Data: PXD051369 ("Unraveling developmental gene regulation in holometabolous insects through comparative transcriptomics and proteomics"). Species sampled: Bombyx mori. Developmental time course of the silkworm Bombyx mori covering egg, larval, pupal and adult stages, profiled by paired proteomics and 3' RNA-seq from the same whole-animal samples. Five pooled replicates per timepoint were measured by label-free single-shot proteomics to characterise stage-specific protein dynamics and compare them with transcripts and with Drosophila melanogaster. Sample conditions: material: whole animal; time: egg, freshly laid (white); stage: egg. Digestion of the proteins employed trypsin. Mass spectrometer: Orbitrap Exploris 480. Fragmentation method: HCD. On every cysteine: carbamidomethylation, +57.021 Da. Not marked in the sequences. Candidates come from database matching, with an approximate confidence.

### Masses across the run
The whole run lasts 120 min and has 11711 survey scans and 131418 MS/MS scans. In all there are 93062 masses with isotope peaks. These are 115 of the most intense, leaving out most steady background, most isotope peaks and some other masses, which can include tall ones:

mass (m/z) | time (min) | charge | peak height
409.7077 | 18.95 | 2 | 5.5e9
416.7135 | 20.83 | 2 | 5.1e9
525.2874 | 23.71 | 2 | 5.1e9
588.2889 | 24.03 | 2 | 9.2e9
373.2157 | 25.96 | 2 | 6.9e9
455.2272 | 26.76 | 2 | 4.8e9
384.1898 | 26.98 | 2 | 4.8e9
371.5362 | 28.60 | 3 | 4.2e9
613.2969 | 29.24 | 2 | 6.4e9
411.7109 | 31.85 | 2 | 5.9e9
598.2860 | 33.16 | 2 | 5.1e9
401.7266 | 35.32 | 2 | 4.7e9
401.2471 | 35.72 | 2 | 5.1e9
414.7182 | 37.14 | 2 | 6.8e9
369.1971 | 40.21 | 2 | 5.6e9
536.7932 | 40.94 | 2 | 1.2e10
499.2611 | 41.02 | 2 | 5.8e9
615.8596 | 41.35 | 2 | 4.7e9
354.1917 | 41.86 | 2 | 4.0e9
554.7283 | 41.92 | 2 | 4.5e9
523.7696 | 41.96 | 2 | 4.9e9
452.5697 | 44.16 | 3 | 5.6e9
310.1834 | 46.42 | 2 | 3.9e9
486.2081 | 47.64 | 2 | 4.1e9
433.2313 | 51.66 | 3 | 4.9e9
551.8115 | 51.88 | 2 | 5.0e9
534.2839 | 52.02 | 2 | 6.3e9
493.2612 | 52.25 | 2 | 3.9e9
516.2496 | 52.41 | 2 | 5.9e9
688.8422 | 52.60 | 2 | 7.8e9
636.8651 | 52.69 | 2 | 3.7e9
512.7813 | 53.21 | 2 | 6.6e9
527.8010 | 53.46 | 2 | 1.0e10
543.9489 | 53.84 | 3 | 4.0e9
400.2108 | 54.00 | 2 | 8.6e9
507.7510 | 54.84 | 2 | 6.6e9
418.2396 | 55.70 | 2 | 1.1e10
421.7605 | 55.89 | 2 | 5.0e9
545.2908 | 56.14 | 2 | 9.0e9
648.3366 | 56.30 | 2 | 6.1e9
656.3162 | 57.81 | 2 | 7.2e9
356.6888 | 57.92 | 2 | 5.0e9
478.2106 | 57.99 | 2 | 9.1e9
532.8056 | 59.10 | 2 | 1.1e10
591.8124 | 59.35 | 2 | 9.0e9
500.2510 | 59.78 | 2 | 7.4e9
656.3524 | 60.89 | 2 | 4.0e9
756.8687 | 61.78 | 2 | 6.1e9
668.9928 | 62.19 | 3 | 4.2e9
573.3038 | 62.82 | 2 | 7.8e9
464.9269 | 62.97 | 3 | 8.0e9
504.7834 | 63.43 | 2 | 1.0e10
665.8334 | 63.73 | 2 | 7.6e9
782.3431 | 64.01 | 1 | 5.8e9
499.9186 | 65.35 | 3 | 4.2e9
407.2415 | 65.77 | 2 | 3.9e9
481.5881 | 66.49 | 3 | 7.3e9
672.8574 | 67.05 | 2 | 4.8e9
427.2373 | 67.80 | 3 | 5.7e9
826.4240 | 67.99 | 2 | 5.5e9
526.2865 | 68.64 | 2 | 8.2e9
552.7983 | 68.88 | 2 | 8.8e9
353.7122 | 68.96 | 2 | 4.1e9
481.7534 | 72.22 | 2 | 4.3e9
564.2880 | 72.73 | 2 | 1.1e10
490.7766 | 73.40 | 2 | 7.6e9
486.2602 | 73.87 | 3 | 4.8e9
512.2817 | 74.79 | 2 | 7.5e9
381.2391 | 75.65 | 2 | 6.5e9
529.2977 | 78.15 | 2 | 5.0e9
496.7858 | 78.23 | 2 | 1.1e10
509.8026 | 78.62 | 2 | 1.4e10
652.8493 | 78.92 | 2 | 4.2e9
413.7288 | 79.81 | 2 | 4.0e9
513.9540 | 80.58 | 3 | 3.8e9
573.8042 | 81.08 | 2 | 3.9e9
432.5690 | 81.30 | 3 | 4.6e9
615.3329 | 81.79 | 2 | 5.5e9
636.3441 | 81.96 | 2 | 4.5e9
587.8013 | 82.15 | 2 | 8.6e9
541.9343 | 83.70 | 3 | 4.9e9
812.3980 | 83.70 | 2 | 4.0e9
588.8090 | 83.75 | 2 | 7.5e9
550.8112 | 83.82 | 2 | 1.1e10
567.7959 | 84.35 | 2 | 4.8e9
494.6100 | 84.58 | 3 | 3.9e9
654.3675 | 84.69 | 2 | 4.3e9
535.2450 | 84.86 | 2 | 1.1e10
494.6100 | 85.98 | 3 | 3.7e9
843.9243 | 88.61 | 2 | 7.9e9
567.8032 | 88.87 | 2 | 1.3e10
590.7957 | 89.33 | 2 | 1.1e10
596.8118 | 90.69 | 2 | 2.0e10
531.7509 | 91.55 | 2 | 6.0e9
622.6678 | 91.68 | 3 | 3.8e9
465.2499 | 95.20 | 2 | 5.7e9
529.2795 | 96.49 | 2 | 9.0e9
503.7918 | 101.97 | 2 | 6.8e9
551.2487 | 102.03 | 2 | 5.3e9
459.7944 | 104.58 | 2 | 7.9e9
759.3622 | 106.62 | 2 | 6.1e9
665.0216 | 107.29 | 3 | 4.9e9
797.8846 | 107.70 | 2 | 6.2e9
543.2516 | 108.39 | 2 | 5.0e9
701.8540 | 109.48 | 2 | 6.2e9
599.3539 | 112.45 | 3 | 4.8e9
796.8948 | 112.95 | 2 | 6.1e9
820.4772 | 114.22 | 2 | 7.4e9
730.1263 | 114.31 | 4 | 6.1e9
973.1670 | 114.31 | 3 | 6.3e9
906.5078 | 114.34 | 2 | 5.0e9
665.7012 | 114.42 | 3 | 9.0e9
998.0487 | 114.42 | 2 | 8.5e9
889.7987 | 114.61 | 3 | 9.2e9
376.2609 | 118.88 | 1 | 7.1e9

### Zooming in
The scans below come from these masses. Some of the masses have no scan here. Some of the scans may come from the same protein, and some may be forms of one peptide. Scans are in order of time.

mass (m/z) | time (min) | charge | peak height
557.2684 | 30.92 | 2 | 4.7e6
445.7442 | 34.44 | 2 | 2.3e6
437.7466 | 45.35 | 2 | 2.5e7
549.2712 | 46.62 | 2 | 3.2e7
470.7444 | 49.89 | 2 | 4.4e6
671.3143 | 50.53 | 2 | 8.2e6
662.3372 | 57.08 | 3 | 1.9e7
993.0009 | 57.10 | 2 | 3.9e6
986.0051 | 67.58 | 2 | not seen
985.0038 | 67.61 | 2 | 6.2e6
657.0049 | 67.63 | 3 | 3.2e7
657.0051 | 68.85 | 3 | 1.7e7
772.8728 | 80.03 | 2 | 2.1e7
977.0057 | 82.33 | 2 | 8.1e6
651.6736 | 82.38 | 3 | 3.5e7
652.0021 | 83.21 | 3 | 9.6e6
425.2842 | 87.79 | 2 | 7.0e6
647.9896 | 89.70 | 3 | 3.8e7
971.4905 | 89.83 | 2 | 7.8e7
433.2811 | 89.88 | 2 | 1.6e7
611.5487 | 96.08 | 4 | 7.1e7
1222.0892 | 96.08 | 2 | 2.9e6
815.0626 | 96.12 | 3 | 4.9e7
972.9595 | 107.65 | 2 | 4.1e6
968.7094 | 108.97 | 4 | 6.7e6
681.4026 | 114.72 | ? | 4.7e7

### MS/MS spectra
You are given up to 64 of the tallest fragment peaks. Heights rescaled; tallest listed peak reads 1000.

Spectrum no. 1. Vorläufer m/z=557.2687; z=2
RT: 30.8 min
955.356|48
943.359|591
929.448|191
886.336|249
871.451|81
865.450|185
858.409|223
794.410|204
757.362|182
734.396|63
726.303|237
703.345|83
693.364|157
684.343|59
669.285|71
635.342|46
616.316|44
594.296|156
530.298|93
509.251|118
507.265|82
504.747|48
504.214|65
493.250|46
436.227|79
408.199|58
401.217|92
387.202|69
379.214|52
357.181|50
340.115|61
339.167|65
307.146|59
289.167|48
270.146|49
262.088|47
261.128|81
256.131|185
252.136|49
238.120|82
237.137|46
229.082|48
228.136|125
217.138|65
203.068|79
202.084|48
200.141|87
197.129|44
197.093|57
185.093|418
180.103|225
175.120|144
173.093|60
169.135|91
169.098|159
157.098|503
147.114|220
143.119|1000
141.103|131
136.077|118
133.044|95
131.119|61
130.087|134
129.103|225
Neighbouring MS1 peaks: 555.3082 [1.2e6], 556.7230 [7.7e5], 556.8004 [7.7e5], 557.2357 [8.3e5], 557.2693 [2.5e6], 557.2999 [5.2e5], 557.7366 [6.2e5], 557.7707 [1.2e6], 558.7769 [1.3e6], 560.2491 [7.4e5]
First choice: SPATYSNM(ox)VK
Estimated confidence: 0.99
From: Serine protease nudel (692672, A0A8R2C6P3)
What each peak is:
147.114 y1
507.265 y4
594.296 y5
757.362 y6
858.409 y7
929.448 y8
185.093 b2
256.131 b3
357.181 b4
129.103 y1-H2O
130.087 y1-NH3
530.298 y5-CH4SO
693.364 y6-CH4SO
794.410 y7-CH4SO
865.450 y8-CH4SO
504.747 y9-H2O^2
238.120 b3-H2O
339.167 b4-H2O
157.098 a2
228.136 a3
252.136 internal-PAT-H2O
270.146 internal-PAT
136.077 imm(Y)

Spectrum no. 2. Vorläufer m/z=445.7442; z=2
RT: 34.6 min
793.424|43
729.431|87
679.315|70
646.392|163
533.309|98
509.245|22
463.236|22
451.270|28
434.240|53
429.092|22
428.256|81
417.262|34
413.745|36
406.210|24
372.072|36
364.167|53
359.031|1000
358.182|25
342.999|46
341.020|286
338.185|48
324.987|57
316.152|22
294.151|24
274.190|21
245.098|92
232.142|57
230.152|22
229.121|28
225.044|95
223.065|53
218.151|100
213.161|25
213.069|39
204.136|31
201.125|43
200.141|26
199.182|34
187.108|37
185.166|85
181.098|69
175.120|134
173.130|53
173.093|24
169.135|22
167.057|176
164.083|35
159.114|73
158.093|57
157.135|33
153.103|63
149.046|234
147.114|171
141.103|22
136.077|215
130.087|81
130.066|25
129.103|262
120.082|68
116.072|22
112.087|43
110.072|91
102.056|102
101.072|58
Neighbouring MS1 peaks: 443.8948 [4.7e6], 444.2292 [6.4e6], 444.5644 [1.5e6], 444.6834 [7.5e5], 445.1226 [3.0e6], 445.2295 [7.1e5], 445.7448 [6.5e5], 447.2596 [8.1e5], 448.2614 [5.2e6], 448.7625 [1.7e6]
First choice: PM(ox)IVASTR
Estimated confidence: 0.85
From: Serine protease nudel (692672, A0A8R2C6P3)
What each peak is:
175.120 y1
434.240 y4
533.309 y5
646.392 y6
793.424 y7
245.098 b2
358.182 b3
158.093 y1-NH3
729.431 y7-CH4SO
181.098 b2-CH4SO
413.745 p-CH4SO^2
112.087 imm(R-NH3)

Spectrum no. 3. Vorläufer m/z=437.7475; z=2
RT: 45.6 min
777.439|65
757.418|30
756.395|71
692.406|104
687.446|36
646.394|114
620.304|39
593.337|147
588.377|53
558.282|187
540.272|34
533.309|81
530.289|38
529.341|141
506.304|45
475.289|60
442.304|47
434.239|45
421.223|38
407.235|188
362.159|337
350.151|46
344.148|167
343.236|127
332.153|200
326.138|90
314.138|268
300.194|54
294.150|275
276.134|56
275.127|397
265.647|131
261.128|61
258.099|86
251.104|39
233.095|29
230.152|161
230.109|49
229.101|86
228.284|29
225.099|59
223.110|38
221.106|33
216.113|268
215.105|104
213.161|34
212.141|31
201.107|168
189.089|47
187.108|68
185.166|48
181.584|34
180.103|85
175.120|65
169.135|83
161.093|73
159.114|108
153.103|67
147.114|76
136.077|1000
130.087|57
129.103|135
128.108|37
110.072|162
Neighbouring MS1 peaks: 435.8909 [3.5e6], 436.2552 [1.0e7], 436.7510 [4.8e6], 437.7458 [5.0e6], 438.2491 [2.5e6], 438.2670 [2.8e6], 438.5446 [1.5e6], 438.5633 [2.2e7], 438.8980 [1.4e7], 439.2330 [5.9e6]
Compared with scan 2, the neutral mass is about 15.99 Da lighter. The peaks in common include scan 2's y1, y4, y5 and y6. Moved by the same mass: that scan's b2 to 229.101, y7 to 777.439.
First choice: PMIVASTR
Estimated confidence: 0.85
From: Serine protease nudel (692672, A0A8R2C6P3)
What each peak is:
175.120 y1
434.239 y4
533.309 y5
646.394 y6
777.439 y7
229.101 b2
201.107 a2

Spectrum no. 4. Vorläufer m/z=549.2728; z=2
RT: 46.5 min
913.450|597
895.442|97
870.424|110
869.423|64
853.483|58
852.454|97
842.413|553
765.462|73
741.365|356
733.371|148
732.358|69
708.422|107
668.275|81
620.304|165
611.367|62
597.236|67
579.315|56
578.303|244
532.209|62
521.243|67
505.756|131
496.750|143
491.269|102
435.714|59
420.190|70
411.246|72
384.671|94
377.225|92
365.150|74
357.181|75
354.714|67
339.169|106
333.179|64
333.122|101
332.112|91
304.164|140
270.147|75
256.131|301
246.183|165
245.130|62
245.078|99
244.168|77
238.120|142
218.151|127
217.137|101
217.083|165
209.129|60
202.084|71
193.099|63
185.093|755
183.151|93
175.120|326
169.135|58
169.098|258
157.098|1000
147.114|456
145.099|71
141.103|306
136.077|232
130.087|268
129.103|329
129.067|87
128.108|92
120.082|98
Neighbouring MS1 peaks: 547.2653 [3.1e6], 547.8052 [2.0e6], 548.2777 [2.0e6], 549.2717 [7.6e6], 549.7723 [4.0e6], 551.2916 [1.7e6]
Compared with scan 1, this peptide measures about 15.99 Da lighter. Recurring here: scan 1's b2, b3, b4 and y1. Moved by the same mass: scan 1's y4 to 491.269, y5 to 578.303, y6 to 741.365, y7 to 842.413, y8 to 913.450.
First choice: SPATYSNMVK
Estimated confidence: 0.99
From: Serine protease nudel (692672, A0A8R2C6P3)
What each peak is:
147.114 y1
246.183 y2
377.225 y3
491.269 y4
578.303 y5
741.365 y6
842.413 y7
913.450 y8
505.756 y9^2
185.093 b2
256.131 b3
357.181 b4
129.103 y1-H2O
130.087 y1-NH3
895.442 y8-H2O
496.750 y9-H2O^2
238.120 b3-H2O
339.169 b4-H2O
157.098 a2
141.103 internal-PA-CO
169.098 internal-PA
202.084 internal-SN
270.147 internal-PAT
365.150 internal-YSN
136.077 imm(Y)

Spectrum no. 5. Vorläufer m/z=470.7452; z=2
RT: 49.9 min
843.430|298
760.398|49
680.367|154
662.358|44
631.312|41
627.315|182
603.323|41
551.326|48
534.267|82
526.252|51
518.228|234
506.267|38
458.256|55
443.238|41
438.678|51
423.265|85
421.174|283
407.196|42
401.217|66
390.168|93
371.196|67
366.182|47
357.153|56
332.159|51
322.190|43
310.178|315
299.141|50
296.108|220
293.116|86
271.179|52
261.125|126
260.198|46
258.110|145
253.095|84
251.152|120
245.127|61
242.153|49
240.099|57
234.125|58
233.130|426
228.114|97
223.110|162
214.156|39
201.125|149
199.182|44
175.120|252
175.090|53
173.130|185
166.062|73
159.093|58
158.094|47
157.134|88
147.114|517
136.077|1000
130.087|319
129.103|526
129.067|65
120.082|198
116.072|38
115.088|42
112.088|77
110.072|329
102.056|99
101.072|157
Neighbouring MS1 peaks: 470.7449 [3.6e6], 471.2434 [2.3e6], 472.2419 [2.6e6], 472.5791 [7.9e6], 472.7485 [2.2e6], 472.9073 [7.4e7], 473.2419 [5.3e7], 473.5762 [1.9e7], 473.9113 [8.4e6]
First choice: PYEQIYK
Estimated confidence: 0.99
From: Serine protease nudel (692672, A0A8R2C6P3)
What each peak is:
147.114 y1
310.178 y2
423.265 y3
551.326 y4
680.367 y5
843.430 y6
261.125 b2
390.168 b3
518.228 b4
631.312 b5
129.103 y1-H2O
130.087 y1-NH3
662.358 y5-H2O
233.130 a2
214.156 internal-QI-CO
240.099 internal-EQ-H2O
242.153 internal-QI
258.110 internal-EQ
293.116 internal-YE
371.196 internal-EQI
421.174 internal-YEQ
101.072 imm(Q)
102.056 imm(E)
136.077 imm(Y)

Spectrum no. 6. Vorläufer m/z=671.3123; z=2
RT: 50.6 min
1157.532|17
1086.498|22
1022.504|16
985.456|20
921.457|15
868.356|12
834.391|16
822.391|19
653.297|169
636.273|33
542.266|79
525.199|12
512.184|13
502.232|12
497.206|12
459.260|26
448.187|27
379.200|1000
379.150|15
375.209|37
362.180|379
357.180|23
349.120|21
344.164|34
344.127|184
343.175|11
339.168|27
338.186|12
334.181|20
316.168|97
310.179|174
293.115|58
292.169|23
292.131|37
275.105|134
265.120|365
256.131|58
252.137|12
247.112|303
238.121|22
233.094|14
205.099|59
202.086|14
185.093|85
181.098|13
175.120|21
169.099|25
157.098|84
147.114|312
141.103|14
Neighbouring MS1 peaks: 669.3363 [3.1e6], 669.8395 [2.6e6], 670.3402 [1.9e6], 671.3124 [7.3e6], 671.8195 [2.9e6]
Against scan 1, this peptide measures about 228.09 Da heavier. Recurring here: that scan's b2, b3 and b4. Moved by the same mass: that scan's y1 to 375.209 (y3 here), y5 to 822.391 (y7 here), y6 to 985.456 (y8 here), y7 to 1086.498 (y9 here), y8 to 1157.532 (y10 here).
First choice: SPATYSNM(ox)VKPM
Estimated confidence: 0.90
From: Serine protease nudel (692672, A0A8R2C6P3)
What each peak is:
247.112 y2
375.209 y3
822.391 y7
985.456 y8
1086.498 y9
1157.532 y10
185.093 b2
256.131 b3
357.180 b4
868.356 b8
921.457 y8-CH4SO
1022.504 y9-CH4SO
238.121 b3-H2O
339.168 b4-H2O
502.232 b5-H2O
157.098 a2

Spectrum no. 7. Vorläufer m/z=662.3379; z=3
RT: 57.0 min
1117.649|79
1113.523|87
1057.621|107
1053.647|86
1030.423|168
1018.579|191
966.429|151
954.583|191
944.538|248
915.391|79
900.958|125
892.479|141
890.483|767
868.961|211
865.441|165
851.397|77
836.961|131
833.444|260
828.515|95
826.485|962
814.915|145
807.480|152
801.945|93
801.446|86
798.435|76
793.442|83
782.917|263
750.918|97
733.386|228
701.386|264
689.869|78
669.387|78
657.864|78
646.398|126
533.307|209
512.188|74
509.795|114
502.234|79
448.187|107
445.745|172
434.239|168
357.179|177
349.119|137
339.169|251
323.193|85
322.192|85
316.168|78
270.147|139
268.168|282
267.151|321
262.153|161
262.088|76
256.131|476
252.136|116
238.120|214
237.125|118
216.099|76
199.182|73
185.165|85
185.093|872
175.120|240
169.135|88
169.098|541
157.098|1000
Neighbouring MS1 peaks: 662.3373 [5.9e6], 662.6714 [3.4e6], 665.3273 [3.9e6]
Relative to scan 6, the neutral mass is about 643.38 Da heavier. Shared peaks include scan 6's b2, b3 and b4. Shifted by that mass: that scan's y2 to 890.483 (y8 here), y3 to 1018.579 (y9 here).
First choice: SPATYSNM(ox)VKPM(ox)IVASTR
Estimated confidence: 0.99
From: Serine protease nudel (692672, A0A8R2C6P3)
What each peak is:
175.120 y1
434.239 y4
533.307 y5
646.398 y6
890.483 y8
445.745 y8^2
1018.579 y9
509.795 y9^2
1117.649 y10
689.869 y12^2
733.386 y13^2
814.915 y14^2
865.441 y15^2
900.958 y16^2
185.093 b2
256.131 b3
357.179 b4
826.485 y8-CH4SO
954.583 y9-CH4SO
1053.647 y10-CH4SO
657.864 y12-CH4SO^2
701.386 y13-CH4SO^2
782.917 y14-CH4SO^2
833.444 y15-CH4SO^2
868.961 y16-CH4SO^2
238.120 b3-H2O
339.169 b4-H2O
502.234 b5-H2O
157.098 a2
169.098 internal-PA
252.136 internal-PAT-H2O
262.088 internal-NM(ox)
270.147 internal-PAT
349.119 internal-SNM(ox)
448.187 internal-SNM(ox)V
512.188 internal-YSNM(ox)

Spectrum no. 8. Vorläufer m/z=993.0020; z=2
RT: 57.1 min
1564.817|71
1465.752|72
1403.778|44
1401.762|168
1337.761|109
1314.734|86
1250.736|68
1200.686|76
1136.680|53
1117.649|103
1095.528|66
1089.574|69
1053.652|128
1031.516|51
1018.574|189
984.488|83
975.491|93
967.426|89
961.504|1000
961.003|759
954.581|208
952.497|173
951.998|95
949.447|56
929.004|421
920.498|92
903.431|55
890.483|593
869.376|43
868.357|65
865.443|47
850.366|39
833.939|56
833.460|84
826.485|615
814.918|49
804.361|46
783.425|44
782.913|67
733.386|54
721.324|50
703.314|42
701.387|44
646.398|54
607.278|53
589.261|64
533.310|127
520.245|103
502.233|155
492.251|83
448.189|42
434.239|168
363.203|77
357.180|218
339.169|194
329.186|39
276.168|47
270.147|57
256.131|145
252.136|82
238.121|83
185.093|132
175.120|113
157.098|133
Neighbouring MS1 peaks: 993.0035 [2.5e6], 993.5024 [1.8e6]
Same neutral mass as scan 7, in a different charge state and at about the same time. The peaks in common include that scan's y5, y6, y8, y9, y10, y13^2, y14^2 and y15^2.
First choice: SPATYSNM(ox)VKPM(ox)IVASTR
Estimated confidence: 0.99
From: Serine protease nudel (692672, A0A8R2C6P3)
What each peak is:
175.120 y1
276.168 y2
363.203 y3
434.239 y4
533.310 y5
646.398 y6
890.483 y8
1018.574 y9
1117.649 y10
1465.752 y13
733.386 y13^2
814.918 y14^2
865.443 y15^2
185.093 b2
256.131 b3
357.180 b4
520.245 b5
607.278 b6
721.324 b7
868.357 b8
967.426 b9
1095.528 b10
826.485 y8-CH4SO
954.581 y9-CH4SO
1053.652 y10-CH4SO
1200.686 y11-CH4SO
1314.734 y12-CH4SO
1401.762 y13-CH4SO
701.387 y13-CH4SO^2
782.913 y14-CH4SO^2
238.121 b3-H2O
339.169 b4-H2O
502.233 b5-H2O
589.261 b6-H2O
703.314 b7-H2O
804.361 b8-CH4SO
903.431 b9-CH4SO
157.098 a2
329.186 a4
492.251 a5
961.003 p-CH4SO^2
984.488 p-NH3^2
252.136 internal-PAT-H2O
270.147 internal-PAT
448.189 internal-SNM(ox)V
961.504 p-CH4SO^2 M+1

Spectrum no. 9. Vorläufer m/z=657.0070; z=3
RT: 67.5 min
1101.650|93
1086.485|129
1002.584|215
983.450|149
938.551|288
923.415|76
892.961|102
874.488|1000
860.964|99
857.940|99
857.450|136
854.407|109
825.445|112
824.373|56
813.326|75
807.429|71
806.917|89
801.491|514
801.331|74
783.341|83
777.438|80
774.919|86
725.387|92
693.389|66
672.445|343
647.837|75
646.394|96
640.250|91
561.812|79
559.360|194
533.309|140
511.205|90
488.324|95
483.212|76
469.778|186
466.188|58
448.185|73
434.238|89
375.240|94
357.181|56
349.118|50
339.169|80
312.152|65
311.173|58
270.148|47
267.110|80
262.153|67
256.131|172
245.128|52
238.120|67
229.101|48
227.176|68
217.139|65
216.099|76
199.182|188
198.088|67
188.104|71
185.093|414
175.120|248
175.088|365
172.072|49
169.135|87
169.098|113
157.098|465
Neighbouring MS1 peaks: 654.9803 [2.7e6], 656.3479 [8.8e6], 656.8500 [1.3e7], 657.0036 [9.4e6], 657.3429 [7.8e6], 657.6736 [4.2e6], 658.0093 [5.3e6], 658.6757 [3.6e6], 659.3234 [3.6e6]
Against scan 8, the neutral mass is about 15.99 Da lighter. Shared peaks include scan 8's b2, b3, b4, y1, y4, y5 and y6. Moved by the same mass, divided by the ion's charge: that scan's y8 to 874.488, y9 to 1002.584, y10 to 1101.650, y13^2 to 725.387, y14^2 to 806.917.
First choice: SPATYSNM(ox)VKPMIVASTR
Estimated confidence: 0.99
From: Serine protease nudel (692672, A0A8R2C6P3)
What each peak is:
175.120 y1
434.238 y4
533.309 y5
646.394 y6
777.438 y7
874.488 y8
1002.584 y9
1101.650 y10
725.387 y13^2
806.917 y14^2
857.450 y15^2
892.961 y16^2
185.093 b2
256.131 b3
357.181 b4
693.389 y13-CH4SO^2
774.919 y14-CH4SO^2
825.445 y15-CH4SO^2
860.964 y16-CH4SO^2
238.120 b3-H2O
339.169 b4-H2O
157.098 a2
169.098 internal-PA
229.101 internal-PM
270.148 internal-PAT
349.118 internal-SNM(ox)

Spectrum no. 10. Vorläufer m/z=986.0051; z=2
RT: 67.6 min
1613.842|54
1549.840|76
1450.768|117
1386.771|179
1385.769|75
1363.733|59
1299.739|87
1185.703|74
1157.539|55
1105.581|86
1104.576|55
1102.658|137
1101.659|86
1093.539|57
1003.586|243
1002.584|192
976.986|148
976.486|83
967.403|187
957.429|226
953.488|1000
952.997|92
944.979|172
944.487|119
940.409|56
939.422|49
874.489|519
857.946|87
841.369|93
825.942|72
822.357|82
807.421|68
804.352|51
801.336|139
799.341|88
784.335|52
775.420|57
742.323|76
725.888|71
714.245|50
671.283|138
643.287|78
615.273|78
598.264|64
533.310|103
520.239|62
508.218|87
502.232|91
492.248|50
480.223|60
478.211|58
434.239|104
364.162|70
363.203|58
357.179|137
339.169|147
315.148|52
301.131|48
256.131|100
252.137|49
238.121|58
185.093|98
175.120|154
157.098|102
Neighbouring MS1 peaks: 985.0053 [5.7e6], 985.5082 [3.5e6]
First choice: SPATYSN(deam)M(ox)VKPMIVASTR isolated at M+1
Estimated confidence: 0.75
Close rivals: SPATYSNM(ox)VKPMIVASTR isolated at M+2 (prob. 0.15)
From: Serine protease nudel (692672, A0A8R2C6P3)
What each peak is, taking the likeliest candidate:
175.120 y1
363.203 y3
434.239 y4
533.310 y5
874.489 y8
1002.584 y9
1101.659 y10
1363.733 y12
1450.768 y13
725.888 y13^2
807.421 y14^2
857.946 y15^2
185.093 b2
256.131 b3
357.179 b4
520.239 b5
825.942 y15-CH4SO^2
238.121 b3-H2O
339.169 b4-H2O
502.232 b5-H2O
157.098 a2
492.248 a5
976.486 p-H2O^2
976.986 p-NH3^2
1003.586 y9 M+1
1102.658 y10 M+1

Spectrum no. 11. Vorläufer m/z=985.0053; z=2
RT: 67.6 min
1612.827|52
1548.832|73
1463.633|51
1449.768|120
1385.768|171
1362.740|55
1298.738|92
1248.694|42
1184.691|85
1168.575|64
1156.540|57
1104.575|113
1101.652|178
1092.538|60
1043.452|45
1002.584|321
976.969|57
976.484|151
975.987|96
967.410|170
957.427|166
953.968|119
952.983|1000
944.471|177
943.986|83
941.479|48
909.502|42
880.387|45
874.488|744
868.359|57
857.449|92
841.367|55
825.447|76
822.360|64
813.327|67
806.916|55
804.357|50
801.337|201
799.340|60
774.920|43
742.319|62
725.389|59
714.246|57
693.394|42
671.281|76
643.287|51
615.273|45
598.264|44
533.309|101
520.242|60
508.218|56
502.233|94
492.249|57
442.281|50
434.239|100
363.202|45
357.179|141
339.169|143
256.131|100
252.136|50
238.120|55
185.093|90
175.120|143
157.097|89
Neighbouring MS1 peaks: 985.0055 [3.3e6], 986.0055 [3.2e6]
The same neutral mass as scan 9, in a different charge state and at about the same time. Recurring here: that scan's y4, y5, y8, y9, y10, y13^2, y14^2 and y15^2.
First choice: SPATYSNM(ox)VKPMIVASTR
Estimated confidence: 0.99
From: Serine protease nudel (692672, A0A8R2C6P3)
What each peak is:
175.120 y1
363.202 y3
434.239 y4
533.309 y5
874.488 y8
1002.584 y9
1101.652 y10
1248.694 y11
1362.740 y12
1449.768 y13
725.389 y13^2
1612.827 y14
806.916 y14^2
857.449 y15^2
941.479 y17^2
185.093 b2
256.131 b3
357.179 b4
520.242 b5
868.359 b8
1184.691 y11-CH4SO
1298.738 y12-CH4SO
1385.768 y13-CH4SO
1548.832 y14-CH4SO
774.920 y14-CH4SO^2
825.447 y15-CH4SO^2
238.120 b3-H2O
339.169 b4-H2O
502.233 b5-H2O
804.357 b8-CH4SO
157.097 a2
492.249 a5
976.484 p-NH3^2

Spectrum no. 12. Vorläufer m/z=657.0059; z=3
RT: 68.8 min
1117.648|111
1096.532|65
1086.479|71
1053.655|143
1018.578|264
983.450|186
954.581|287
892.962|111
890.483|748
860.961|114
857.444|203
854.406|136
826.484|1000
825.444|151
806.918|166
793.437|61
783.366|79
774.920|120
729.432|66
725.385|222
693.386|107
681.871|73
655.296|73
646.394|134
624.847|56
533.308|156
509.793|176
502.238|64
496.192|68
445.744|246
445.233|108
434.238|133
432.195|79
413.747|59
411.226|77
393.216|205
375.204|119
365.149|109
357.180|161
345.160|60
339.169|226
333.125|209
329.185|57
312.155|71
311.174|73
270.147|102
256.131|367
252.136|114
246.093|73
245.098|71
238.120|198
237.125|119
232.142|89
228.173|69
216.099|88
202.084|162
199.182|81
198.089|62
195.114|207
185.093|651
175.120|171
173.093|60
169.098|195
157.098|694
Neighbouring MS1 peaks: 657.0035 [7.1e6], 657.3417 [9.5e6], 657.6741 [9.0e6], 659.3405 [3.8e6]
The same neutral mass as scan 11, in a different charge state. A modification may sit on another residue here, which would move the fragments between the two sites. The peaks in common include that scan's b3, b4, y1, y4, y5, y13^2, y14^2 and y15^2.
First choice: SPATYSNMVKPM(ox)IVASTR
Estimated confidence: 0.99
From: Serine protease nudel (692672, A0A8R2C6P3)
What each peak is:
175.120 y1
434.238 y4
533.308 y5
646.394 y6
890.483 y8
445.744 y8^2
1018.578 y9
509.793 y9^2
1117.648 y10
624.847 y11^2
681.871 y12^2
725.385 y13^2
806.918 y14^2
857.444 y15^2
892.962 y16^2
185.093 b2
256.131 b3
357.180 b4
729.432 y7-CH4SO
826.484 y8-CH4SO
413.747 y8-CH4SO^2
954.581 y9-CH4SO
1053.655 y10-CH4SO
693.386 y13-CH4SO^2
774.920 y14-CH4SO^2
825.444 y15-CH4SO^2
860.961 y16-CH4SO^2
238.120 b3-H2O
339.169 b4-H2O
502.238 b5-H2O
157.098 a2
329.185 a4
169.098 internal-PA
173.093 internal-AT
202.084 internal-SN
228.173 internal-VK
245.098 internal-PM(ox)
246.093 internal-NM
252.136 internal-PAT-H2O
270.147 internal-PAT
333.125 internal-SNM
345.160 internal-NMV
365.149 internal-YSN
432.195 internal-SNMV
496.192 internal-YSNM

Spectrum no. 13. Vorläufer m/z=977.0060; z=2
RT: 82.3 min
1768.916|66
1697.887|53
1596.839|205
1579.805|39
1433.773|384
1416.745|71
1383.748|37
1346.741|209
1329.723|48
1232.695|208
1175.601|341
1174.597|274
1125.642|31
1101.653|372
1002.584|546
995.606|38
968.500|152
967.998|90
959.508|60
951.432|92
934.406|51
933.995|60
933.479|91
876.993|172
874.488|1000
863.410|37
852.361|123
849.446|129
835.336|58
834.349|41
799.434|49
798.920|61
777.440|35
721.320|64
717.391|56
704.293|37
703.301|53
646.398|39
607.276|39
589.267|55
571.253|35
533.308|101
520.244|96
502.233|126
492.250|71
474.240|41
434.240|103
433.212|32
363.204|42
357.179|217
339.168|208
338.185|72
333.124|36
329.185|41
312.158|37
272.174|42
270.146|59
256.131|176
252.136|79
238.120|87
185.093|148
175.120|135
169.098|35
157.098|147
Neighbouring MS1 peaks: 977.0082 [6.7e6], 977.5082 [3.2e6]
Against scan 12, the neutral mass is about 16.00 Da lighter. The peaks in common include scan 12's b2, b3, b4, y1, y4, y5 and y6. Moved by the same mass, divided by the ion's charge: that scan's y8 to 874.488, y9 to 1002.584, y10 to 1101.653, y13^2 to 717.391, y14^2 to 798.920.
First choice: SPATYSNMVKPMIVASTR
Estimated confidence: 0.99
From: Serine protease nudel (692672, A0A8R2C6P3)
What each peak is:
175.120 y1
363.204 y3
434.240 y4
533.308 y5
646.398 y6
777.440 y7
874.488 y8
1002.584 y9
1101.653 y10
1232.695 y11
1346.741 y12
1433.773 y13
717.391 y13^2
1596.839 y14
798.920 y14^2
1697.887 y15
849.446 y15^2
1768.916 y16
185.093 b2
256.131 b3
357.179 b4
520.244 b5
607.276 b6
721.320 b7
852.361 b8
951.432 b9
1329.723 y12-NH3
1416.745 y13-NH3
1579.805 y14-NH3
238.120 b3-H2O
339.168 b4-H2O
502.233 b5-H2O
589.267 b6-H2O
704.293 b7-NH3
834.349 b8-H2O
835.336 b8-NH3
934.406 b9-NH3
157.098 a2
329.185 a4
492.250 a5
967.998 p-H2O^2
968.500 p-NH3^2
169.098 internal-PA
252.136 internal-PAT-H2O
270.146 internal-PAT
333.124 internal-SNM
433.212 internal-PATY

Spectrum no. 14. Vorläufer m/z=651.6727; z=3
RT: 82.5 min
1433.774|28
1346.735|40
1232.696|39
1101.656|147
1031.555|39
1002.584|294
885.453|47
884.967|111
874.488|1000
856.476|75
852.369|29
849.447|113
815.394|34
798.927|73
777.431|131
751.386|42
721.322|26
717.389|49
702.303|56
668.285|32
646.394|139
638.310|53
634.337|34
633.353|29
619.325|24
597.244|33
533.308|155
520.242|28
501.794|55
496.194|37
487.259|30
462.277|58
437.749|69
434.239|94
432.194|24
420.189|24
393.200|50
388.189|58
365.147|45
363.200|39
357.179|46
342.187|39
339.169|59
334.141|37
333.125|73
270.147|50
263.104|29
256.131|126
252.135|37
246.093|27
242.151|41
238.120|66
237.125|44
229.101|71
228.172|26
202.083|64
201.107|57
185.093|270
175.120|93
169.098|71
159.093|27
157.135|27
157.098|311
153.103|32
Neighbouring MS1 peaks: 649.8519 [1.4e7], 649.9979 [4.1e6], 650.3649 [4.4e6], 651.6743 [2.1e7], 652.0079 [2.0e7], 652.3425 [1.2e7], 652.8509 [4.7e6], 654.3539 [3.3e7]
Same neutral mass as scan 13, in a different charge state and at about the same time. Recurring here: scan 13's y9, y10, y11, y12, y13, y13^2, y14^2 and y15^2.
First choice: SPATYSNMVKPMIVASTR
Estimated confidence: 0.99
From: Serine protease nudel (692672, A0A8R2C6P3)
What each peak is:
175.120 y1
363.200 y3
434.239 y4
533.308 y5
646.394 y6
777.431 y7
874.488 y8
437.749 y8^2
1002.584 y9
501.794 y9^2
1101.656 y10
1232.696 y11
1346.735 y12
1433.774 y13
717.389 y13^2
798.927 y14^2
849.447 y15^2
884.967 y16^2
185.093 b2
256.131 b3
357.179 b4
520.242 b5
721.322 b7
852.369 b8
856.476 y8-H2O
238.120 b3-H2O
339.169 b4-H2O
751.386 b14-H2O^2
157.098 a2
169.098 internal-PA
201.107 internal-PM-CO
202.083 internal-SN
228.172 internal-VK
229.101 internal-PM
246.093 internal-NM
252.135 internal-PAT-H2O
270.147 internal-PAT
333.125 internal-SNM
342.187 internal-PMI
365.147 internal-YSN
432.194 internal-SNMV

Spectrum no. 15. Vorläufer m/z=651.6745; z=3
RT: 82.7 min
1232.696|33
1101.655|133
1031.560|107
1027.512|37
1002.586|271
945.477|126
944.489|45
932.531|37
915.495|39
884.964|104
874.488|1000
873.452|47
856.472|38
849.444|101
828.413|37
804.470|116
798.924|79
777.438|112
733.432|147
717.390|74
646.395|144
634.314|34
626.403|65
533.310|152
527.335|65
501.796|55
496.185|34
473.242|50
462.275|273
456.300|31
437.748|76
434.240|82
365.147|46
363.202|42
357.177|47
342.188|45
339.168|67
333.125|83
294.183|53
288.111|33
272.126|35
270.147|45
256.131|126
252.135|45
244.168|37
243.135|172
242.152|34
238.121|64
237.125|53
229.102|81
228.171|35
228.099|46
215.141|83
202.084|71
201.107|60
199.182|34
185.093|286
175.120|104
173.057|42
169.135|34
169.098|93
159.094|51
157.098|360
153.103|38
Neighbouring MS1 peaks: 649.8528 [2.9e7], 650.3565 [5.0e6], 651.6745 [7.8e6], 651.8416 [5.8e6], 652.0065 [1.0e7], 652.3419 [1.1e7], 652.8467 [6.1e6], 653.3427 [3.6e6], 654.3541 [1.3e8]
Same neutral mass as scan 13, at another charge and at about the same time. Recurring here: scan 13's y7, y8, y9, y10, y11, y13^2, y14^2 and y15^2.
First choice: SPATYSNMVKPMIVASTR
Estimated confidence: 0.99
From: Serine protease nudel (692672, A0A8R2C6P3)
What each peak is:
175.120 y1
363.202 y3
434.240 y4
533.310 y5
646.395 y6
777.438 y7
874.488 y8
437.748 y8^2
1002.586 y9
501.796 y9^2
1101.655 y10
1232.696 y11
717.390 y13^2
798.924 y14^2
849.444 y15^2
884.964 y16^2
185.093 b2
256.131 b3
357.177 b4
856.472 y8-H2O
238.121 b3-H2O
339.168 b4-H2O
157.098 a2
169.098 internal-PA
201.107 internal-PM-CO
202.084 internal-SN
228.171 internal-VK
229.102 internal-PM
252.135 internal-PAT-H2O
270.147 internal-PAT
333.125 internal-SNM
342.188 internal-PMI
365.147 internal-YSN

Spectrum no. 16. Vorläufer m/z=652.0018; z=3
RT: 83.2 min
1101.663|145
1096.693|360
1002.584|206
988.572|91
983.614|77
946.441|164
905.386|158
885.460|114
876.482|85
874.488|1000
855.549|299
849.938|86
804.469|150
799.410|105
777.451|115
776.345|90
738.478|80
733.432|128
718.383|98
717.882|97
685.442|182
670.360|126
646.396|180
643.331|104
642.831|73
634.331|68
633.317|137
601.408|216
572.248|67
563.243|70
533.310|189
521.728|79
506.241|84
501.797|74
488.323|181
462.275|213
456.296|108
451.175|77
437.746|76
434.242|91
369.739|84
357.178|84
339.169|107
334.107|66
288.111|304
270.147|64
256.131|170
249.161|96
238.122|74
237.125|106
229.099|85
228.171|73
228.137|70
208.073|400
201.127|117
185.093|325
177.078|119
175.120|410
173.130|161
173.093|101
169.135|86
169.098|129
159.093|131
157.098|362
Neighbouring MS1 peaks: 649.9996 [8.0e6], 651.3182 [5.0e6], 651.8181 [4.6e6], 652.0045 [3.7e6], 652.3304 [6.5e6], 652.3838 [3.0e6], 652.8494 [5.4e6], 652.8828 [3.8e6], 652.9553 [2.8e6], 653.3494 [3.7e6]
Relative to scan 15, the neutral mass is about 0.98 Da heavier. Recurring here: scan 15's y4, y5, y6, y8, y8^2, y9, y9^2 and y10. Moved by the same mass, divided by the ion's charge: that scan's y13^2 to 717.882, y14^2 to 799.410, y15^2 to 849.938, y16^2 to 885.460.
First choice: SPATYSN(deam)MVKPMIVASTR
Estimated confidence: 0.95
From: Serine protease nudel (692672, A0A8R2C6P3)
What each peak is:
175.120 y1
434.242 y4
533.310 y5
646.396 y6
874.488 y8
437.746 y8^2
1002.584 y9
501.797 y9^2
1101.663 y10
717.882 y13^2
799.410 y14^2
849.938 y15^2
885.460 y16^2
185.093 b2
256.131 b3
357.178 b4
238.122 b3-H2O
339.169 b4-H2O
157.098 a2
228.137 a3
169.098 internal-PA
173.093 internal-AT
228.171 internal-VK
270.147 internal-PAT
334.107 internal-SN(deam)M
718.383 y13^2 M+1

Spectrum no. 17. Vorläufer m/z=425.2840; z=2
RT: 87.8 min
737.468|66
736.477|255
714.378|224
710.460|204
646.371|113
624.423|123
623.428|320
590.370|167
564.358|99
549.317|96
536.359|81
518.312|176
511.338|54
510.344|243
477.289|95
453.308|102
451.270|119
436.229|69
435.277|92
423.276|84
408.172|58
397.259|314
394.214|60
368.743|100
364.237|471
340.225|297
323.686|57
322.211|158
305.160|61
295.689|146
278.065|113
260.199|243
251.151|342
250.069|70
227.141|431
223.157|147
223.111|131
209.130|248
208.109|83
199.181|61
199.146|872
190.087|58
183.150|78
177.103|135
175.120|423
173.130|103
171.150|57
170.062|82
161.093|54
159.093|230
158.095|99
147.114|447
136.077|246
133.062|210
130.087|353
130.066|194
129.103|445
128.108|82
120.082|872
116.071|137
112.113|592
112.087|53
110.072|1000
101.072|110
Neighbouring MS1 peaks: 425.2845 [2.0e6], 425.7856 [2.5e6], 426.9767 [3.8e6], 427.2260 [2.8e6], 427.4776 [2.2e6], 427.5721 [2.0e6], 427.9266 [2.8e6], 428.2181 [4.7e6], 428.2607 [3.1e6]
First choice: (+26)-ISLLHLK
Estimated confidence: 0.75
From: Serine protease nudel (692672, A0A8R2C6P3), if the peptide is right
What each peak is:
147.114 y1
260.199 y2
397.259 y3
510.344 y4
623.428 y5
710.460 y6
227.141 b2
340.225 b3
453.308 b4
590.370 b5
295.689 b5^2
129.103 y1-H2O
130.087 y1-NH3
209.130 b2-H2O
322.211 b3-H2O
112.113 a1
199.146 a2
223.157 internal-LH-CO
251.151 internal-LH
364.237 internal-LLH
451.270 internal-SLLH
110.072 imm(H)

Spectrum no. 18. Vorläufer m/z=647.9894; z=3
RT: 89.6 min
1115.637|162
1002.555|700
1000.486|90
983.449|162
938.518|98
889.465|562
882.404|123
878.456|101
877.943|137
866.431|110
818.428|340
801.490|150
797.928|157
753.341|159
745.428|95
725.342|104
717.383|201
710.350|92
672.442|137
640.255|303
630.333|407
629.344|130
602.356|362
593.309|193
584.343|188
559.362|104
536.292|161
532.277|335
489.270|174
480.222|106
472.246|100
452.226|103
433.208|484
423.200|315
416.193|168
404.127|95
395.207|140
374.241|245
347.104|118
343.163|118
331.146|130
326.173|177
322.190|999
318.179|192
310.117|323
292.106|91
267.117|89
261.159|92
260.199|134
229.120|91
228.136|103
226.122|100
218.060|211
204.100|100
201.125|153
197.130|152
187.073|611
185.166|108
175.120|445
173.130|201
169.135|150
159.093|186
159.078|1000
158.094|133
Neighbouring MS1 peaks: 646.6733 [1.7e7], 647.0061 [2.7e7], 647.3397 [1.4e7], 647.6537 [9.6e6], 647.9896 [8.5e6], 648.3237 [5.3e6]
First choice: GECGIGDHILATDIDNLK isolated at M+1
Estimated confidence: 0.99
From: Serine protease nudel (692672, A0A8R2C6P3)
What each peak is:
260.199 y2
374.241 y3
489.270 y4
602.356 y5
717.383 y6
818.428 y7
889.465 y8
1002.555 y9
1115.637 y10
797.928 y15^2
877.943 y16^2
187.073 b2
347.104 b3
404.127 b4
472.246 y4-NH3
584.343 y5-H2O
159.078 a2
228.136 internal-GIG
310.117 internal-GDH
331.146 internal-CGI
343.163 internal-IDN
423.200 internal-IGDH

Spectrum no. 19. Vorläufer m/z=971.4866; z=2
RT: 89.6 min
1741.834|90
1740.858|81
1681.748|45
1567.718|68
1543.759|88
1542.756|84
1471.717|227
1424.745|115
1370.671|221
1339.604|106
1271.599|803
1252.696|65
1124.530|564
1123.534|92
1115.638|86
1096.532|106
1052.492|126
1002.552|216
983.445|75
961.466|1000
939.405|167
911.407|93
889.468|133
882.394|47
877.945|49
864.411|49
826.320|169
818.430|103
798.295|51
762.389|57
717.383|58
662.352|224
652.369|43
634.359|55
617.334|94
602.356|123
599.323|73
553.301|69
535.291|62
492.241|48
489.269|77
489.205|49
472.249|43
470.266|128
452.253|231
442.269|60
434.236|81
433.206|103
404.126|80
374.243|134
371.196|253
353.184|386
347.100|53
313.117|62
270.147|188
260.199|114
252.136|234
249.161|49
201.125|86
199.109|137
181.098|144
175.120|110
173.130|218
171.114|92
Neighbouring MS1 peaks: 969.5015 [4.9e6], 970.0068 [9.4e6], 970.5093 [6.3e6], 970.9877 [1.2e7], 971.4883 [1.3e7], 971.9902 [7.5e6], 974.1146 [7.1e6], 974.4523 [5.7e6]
First choice: GECGIGDHILATDIDNLK isolated at M+1
Estimated confidence: 0.90
From: Serine protease nudel (692672, A0A8R2C6P3)
What each peak is:
260.199 y2
374.243 y3
489.269 y4
602.356 y5
717.383 y6
818.430 y7
889.468 y8
1002.552 y9
1115.638 y10
1252.696 y11
1424.745 y13
877.945 y16^2
347.100 b3
404.126 b4
826.320 b8
939.405 b9
1052.492 b10
1123.534 b11
1339.604 b13
1567.718 b15
1681.748 b16
911.407 a9
1124.530 b11 M+1

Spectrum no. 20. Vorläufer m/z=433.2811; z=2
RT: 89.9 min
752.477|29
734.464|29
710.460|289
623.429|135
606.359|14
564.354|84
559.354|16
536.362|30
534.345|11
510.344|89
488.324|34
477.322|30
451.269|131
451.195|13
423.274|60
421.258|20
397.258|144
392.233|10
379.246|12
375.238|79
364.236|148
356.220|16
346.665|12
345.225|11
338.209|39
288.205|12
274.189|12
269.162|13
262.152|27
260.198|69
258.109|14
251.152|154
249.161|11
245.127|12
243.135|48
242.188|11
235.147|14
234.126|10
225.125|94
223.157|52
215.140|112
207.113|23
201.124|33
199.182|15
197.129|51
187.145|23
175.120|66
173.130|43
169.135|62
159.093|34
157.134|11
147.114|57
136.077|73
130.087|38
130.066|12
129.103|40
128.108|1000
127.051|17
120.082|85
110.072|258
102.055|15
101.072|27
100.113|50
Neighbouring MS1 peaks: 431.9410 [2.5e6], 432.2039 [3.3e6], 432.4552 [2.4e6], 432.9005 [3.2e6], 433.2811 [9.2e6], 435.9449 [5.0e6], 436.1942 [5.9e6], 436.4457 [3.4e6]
First choice: (ac)-ISLLHLK
Estimated confidence: 0.85
From: Serine protease nudel (692672, A0A8R2C6P3)
What each peak is:
147.114 y1
260.198 y2
397.258 y3
510.344 y4
623.429 y5
710.460 y6
243.135 b2
356.220 b3
606.359 b5
129.103 y1-H2O
130.087 y1-NH3
242.188 y2-H2O
379.246 y3-H2O
225.125 b2-H2O
338.209 b3-H2O
128.108 a1
215.140 a2
173.130 internal-SL-CO
201.124 internal-SL
223.157 internal-LH-CO
251.152 internal-LH
364.236 internal-LLH
451.269 internal-SLLH
477.322 internal-LLHL
110.072 imm(H)

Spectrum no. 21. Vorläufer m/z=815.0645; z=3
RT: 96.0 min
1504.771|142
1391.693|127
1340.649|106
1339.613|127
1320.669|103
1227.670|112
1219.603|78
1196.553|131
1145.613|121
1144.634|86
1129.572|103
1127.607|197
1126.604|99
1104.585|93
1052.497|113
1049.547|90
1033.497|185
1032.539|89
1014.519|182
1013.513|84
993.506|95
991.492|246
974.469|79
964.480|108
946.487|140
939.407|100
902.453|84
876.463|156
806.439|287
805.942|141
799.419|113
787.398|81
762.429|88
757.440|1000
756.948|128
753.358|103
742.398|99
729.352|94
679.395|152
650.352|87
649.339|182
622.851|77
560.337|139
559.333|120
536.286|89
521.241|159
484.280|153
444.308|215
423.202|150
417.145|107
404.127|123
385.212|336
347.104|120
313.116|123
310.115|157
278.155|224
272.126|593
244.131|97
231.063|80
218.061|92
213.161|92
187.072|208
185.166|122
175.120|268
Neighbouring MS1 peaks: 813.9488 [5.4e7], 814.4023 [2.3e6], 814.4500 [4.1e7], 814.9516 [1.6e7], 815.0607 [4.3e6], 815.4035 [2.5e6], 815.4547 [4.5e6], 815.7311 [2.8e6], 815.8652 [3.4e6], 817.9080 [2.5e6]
First choice: GECGIGDHILATDIDNLKNEMK
Estimated confidence: 0.99
From: Serine protease nudel (692672, A0A8R2C6P3)
What each peak is:
278.155 y2
521.241 y4
649.339 y5
762.429 y6
876.463 y7
991.492 y8
1104.585 y9
1219.603 y10
1320.669 y11
1391.693 y12
1504.771 y13
187.072 b2
347.104 b3
404.127 b4
939.407 b9
1052.497 b10
1339.613 b13
974.469 y8-NH3
310.115 internal-GDH
423.202 internal-IGDH
Probably co-isolated: DGVLVINIEDDRIR, 2+, precursor 813.95. Ions: y1 175.120, b3 272.126, b4 385.212, y3 444.308, b5 484.280, y4 559.333

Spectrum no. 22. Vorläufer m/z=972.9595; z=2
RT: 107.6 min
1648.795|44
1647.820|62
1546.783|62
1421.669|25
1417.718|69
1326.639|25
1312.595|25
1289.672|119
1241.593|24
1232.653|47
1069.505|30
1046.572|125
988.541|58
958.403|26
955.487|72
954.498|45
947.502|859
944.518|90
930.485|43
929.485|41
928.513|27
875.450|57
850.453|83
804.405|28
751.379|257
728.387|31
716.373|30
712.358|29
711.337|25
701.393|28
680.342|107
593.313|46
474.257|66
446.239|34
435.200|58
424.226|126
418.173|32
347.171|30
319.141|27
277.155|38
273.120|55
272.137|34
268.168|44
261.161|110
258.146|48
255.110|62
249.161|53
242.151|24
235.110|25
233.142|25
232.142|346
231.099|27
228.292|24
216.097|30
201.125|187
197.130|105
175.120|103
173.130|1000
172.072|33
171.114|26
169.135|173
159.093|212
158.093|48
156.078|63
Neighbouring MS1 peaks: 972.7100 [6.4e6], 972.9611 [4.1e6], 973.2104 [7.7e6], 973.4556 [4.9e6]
First choice: CHTEQGWVPVASFVDGR
Estimated confidence: 0.99
From: Serine protease nudel (692672, A0A8R2C6P3)
What each peak is:
175.120 y1
232.142 y2
347.171 y3
446.239 y4
593.313 y5
680.342 y6
751.379 y7
850.453 y8
947.502 y9
474.257 y9^2
1046.572 y10
1232.653 y11
1289.672 y12
1546.783 y14
1647.820 y15
158.093 y1-NH3
929.485 y9-H2O
930.485 y9-NH3
169.135 internal-VP-CO
171.114 internal-VA
197.130 internal-VP
231.099 internal-TE
235.110 internal-SF
258.146 internal-VAS
268.168 internal-PVA
159.093 imm(W)

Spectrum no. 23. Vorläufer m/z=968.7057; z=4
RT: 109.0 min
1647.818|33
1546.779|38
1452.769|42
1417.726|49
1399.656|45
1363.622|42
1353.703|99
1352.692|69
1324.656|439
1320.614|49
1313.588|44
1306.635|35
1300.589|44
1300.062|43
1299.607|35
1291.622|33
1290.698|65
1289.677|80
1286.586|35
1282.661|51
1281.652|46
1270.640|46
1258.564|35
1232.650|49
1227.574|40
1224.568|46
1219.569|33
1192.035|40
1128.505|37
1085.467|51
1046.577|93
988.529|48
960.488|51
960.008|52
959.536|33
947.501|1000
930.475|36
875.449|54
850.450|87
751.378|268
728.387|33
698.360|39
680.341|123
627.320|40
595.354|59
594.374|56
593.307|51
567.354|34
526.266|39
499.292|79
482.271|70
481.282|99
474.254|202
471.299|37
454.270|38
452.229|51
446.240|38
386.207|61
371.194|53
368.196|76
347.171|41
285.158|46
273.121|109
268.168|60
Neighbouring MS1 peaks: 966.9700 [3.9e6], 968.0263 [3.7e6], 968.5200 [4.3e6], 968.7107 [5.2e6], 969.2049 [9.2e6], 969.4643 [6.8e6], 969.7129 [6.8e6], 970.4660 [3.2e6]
Compared with scan 22, this peptide measures about 1926.89 Da heavier. Recurring here: scan 22's y8, y9, y9^2, y10, y11, y12, y14 and y15.
First choice: SIGNTAGMTSNHEWAGIISCHTEQGWVPVASFVDGR
Estimated confidence: 0.90
From: Serine protease nudel (692672, A0A8R2C6P3)
What each peak is:
347.171 y3
446.240 y4
593.307 y5
680.341 y6
751.378 y7
850.450 y8
947.501 y9
474.254 y9^2
1046.577 y10
1232.650 y11
1289.677 y12
1417.726 y13
1546.779 y14
1647.818 y15
1224.568 y34^3
930.475 y9-NH3
526.266 b6-H2O
268.168 internal-PVA
273.121 internal-GNT
285.158 internal-IGN
386.207 internal-IGNT

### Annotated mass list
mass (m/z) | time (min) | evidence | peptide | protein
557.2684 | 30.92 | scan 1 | SPATYSNM(ox)VK | Serine protease nudel (A0A8R2C6P3)
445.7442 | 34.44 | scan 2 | PM(ox)IVASTR | Serine protease nudel (A0A8R2C6P3)
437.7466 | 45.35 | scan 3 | PMIVASTR | Serine protease nudel (A0A8R2C6P3)
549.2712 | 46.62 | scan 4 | SPATYSNMVK | Serine protease nudel (A0A8R2C6P3)
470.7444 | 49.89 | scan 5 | PYEQIYK | Serine protease nudel (A0A8R2C6P3)
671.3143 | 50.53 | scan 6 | SPATYSNM(ox)VKPM | Serine protease nudel (A0A8R2C6P3)
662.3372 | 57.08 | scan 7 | SPATYSNM(ox)VKPM(ox)IVASTR | Serine protease nudel (A0A8R2C6P3)
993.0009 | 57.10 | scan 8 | SPATYSNM(ox)VKPM(ox)IVASTR | Serine protease nudel (A0A8R2C6P3)
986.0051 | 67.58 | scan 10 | SPATYSN(deam)M(ox)VKPMIVASTR isolated at M+1 (uncertain) | Serine protease nudel (A0A8R2C6P3)
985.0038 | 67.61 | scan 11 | SPATYSNM(ox)VKPMIVASTR | Serine protease nudel (A0A8R2C6P3)
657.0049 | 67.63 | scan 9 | SPATYSNM(ox)VKPMIVASTR | Serine protease nudel (A0A8R2C6P3)
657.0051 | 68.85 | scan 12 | SPATYSNMVKPM(ox)IVASTR | Serine protease nudel (A0A8R2C6P3)
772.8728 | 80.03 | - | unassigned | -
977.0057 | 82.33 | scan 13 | SPATYSNMVKPMIVASTR | Serine protease nudel (A0A8R2C6P3)
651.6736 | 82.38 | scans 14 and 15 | SPATYSNMVKPMIVASTR | Serine protease nudel (A0A8R2C6P3)
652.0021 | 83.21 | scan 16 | SPATYSN(deam)MVKPMIVASTR | Serine protease nudel (A0A8R2C6P3)
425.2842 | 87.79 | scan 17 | (+26)-ISLLHLK (uncertain) | Serine protease nudel (A0A8R2C6P3), if the peptide is right
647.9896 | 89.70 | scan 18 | GECGIGDHILATDIDNLK isolated at M+1 | Serine protease nudel (A0A8R2C6P3)
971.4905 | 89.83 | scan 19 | GECGIGDHILATDIDNLK isolated at M+1 | Serine protease nudel (A0A8R2C6P3)
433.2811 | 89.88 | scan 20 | (ac)-ISLLHLK | Serine protease nudel (A0A8R2C6P3)
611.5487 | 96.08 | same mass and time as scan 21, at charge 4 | GECGIGDHILATDIDNLKNEMK | Serine protease nudel (A0A8R2C6P3)
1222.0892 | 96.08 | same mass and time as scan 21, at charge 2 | GECGIGDHILATDIDNLKNEMK | Serine protease nudel (A0A8R2C6P3)
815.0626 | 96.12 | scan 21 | GECGIGDHILATDIDNLKNEMK | Serine protease nudel (A0A8R2C6P3)
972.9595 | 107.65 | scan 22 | CHTEQGWVPVASFVDGR | Serine protease nudel (A0A8R2C6P3)
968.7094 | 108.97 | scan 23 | SIGNTAGMTSNHEWAGIISCHTEQGWVPVASFVDGR | Serine protease nudel (A0A8R2C6P3)
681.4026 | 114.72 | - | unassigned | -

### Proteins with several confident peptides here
- Scans 1, 2, 3, 4, 5, 6, 7, 8, 9, 10, 11, 12, 13, 14, 15, 16, 18, 19, 20, 21, 22 and 23: 10 peptides of Serine protease nudel (692672, A0A8R2C6P3). These scans cover residues 1578-1584, 1596-1620 and 1663-1720 of its 2014 residues. Scan 17 may belong here too.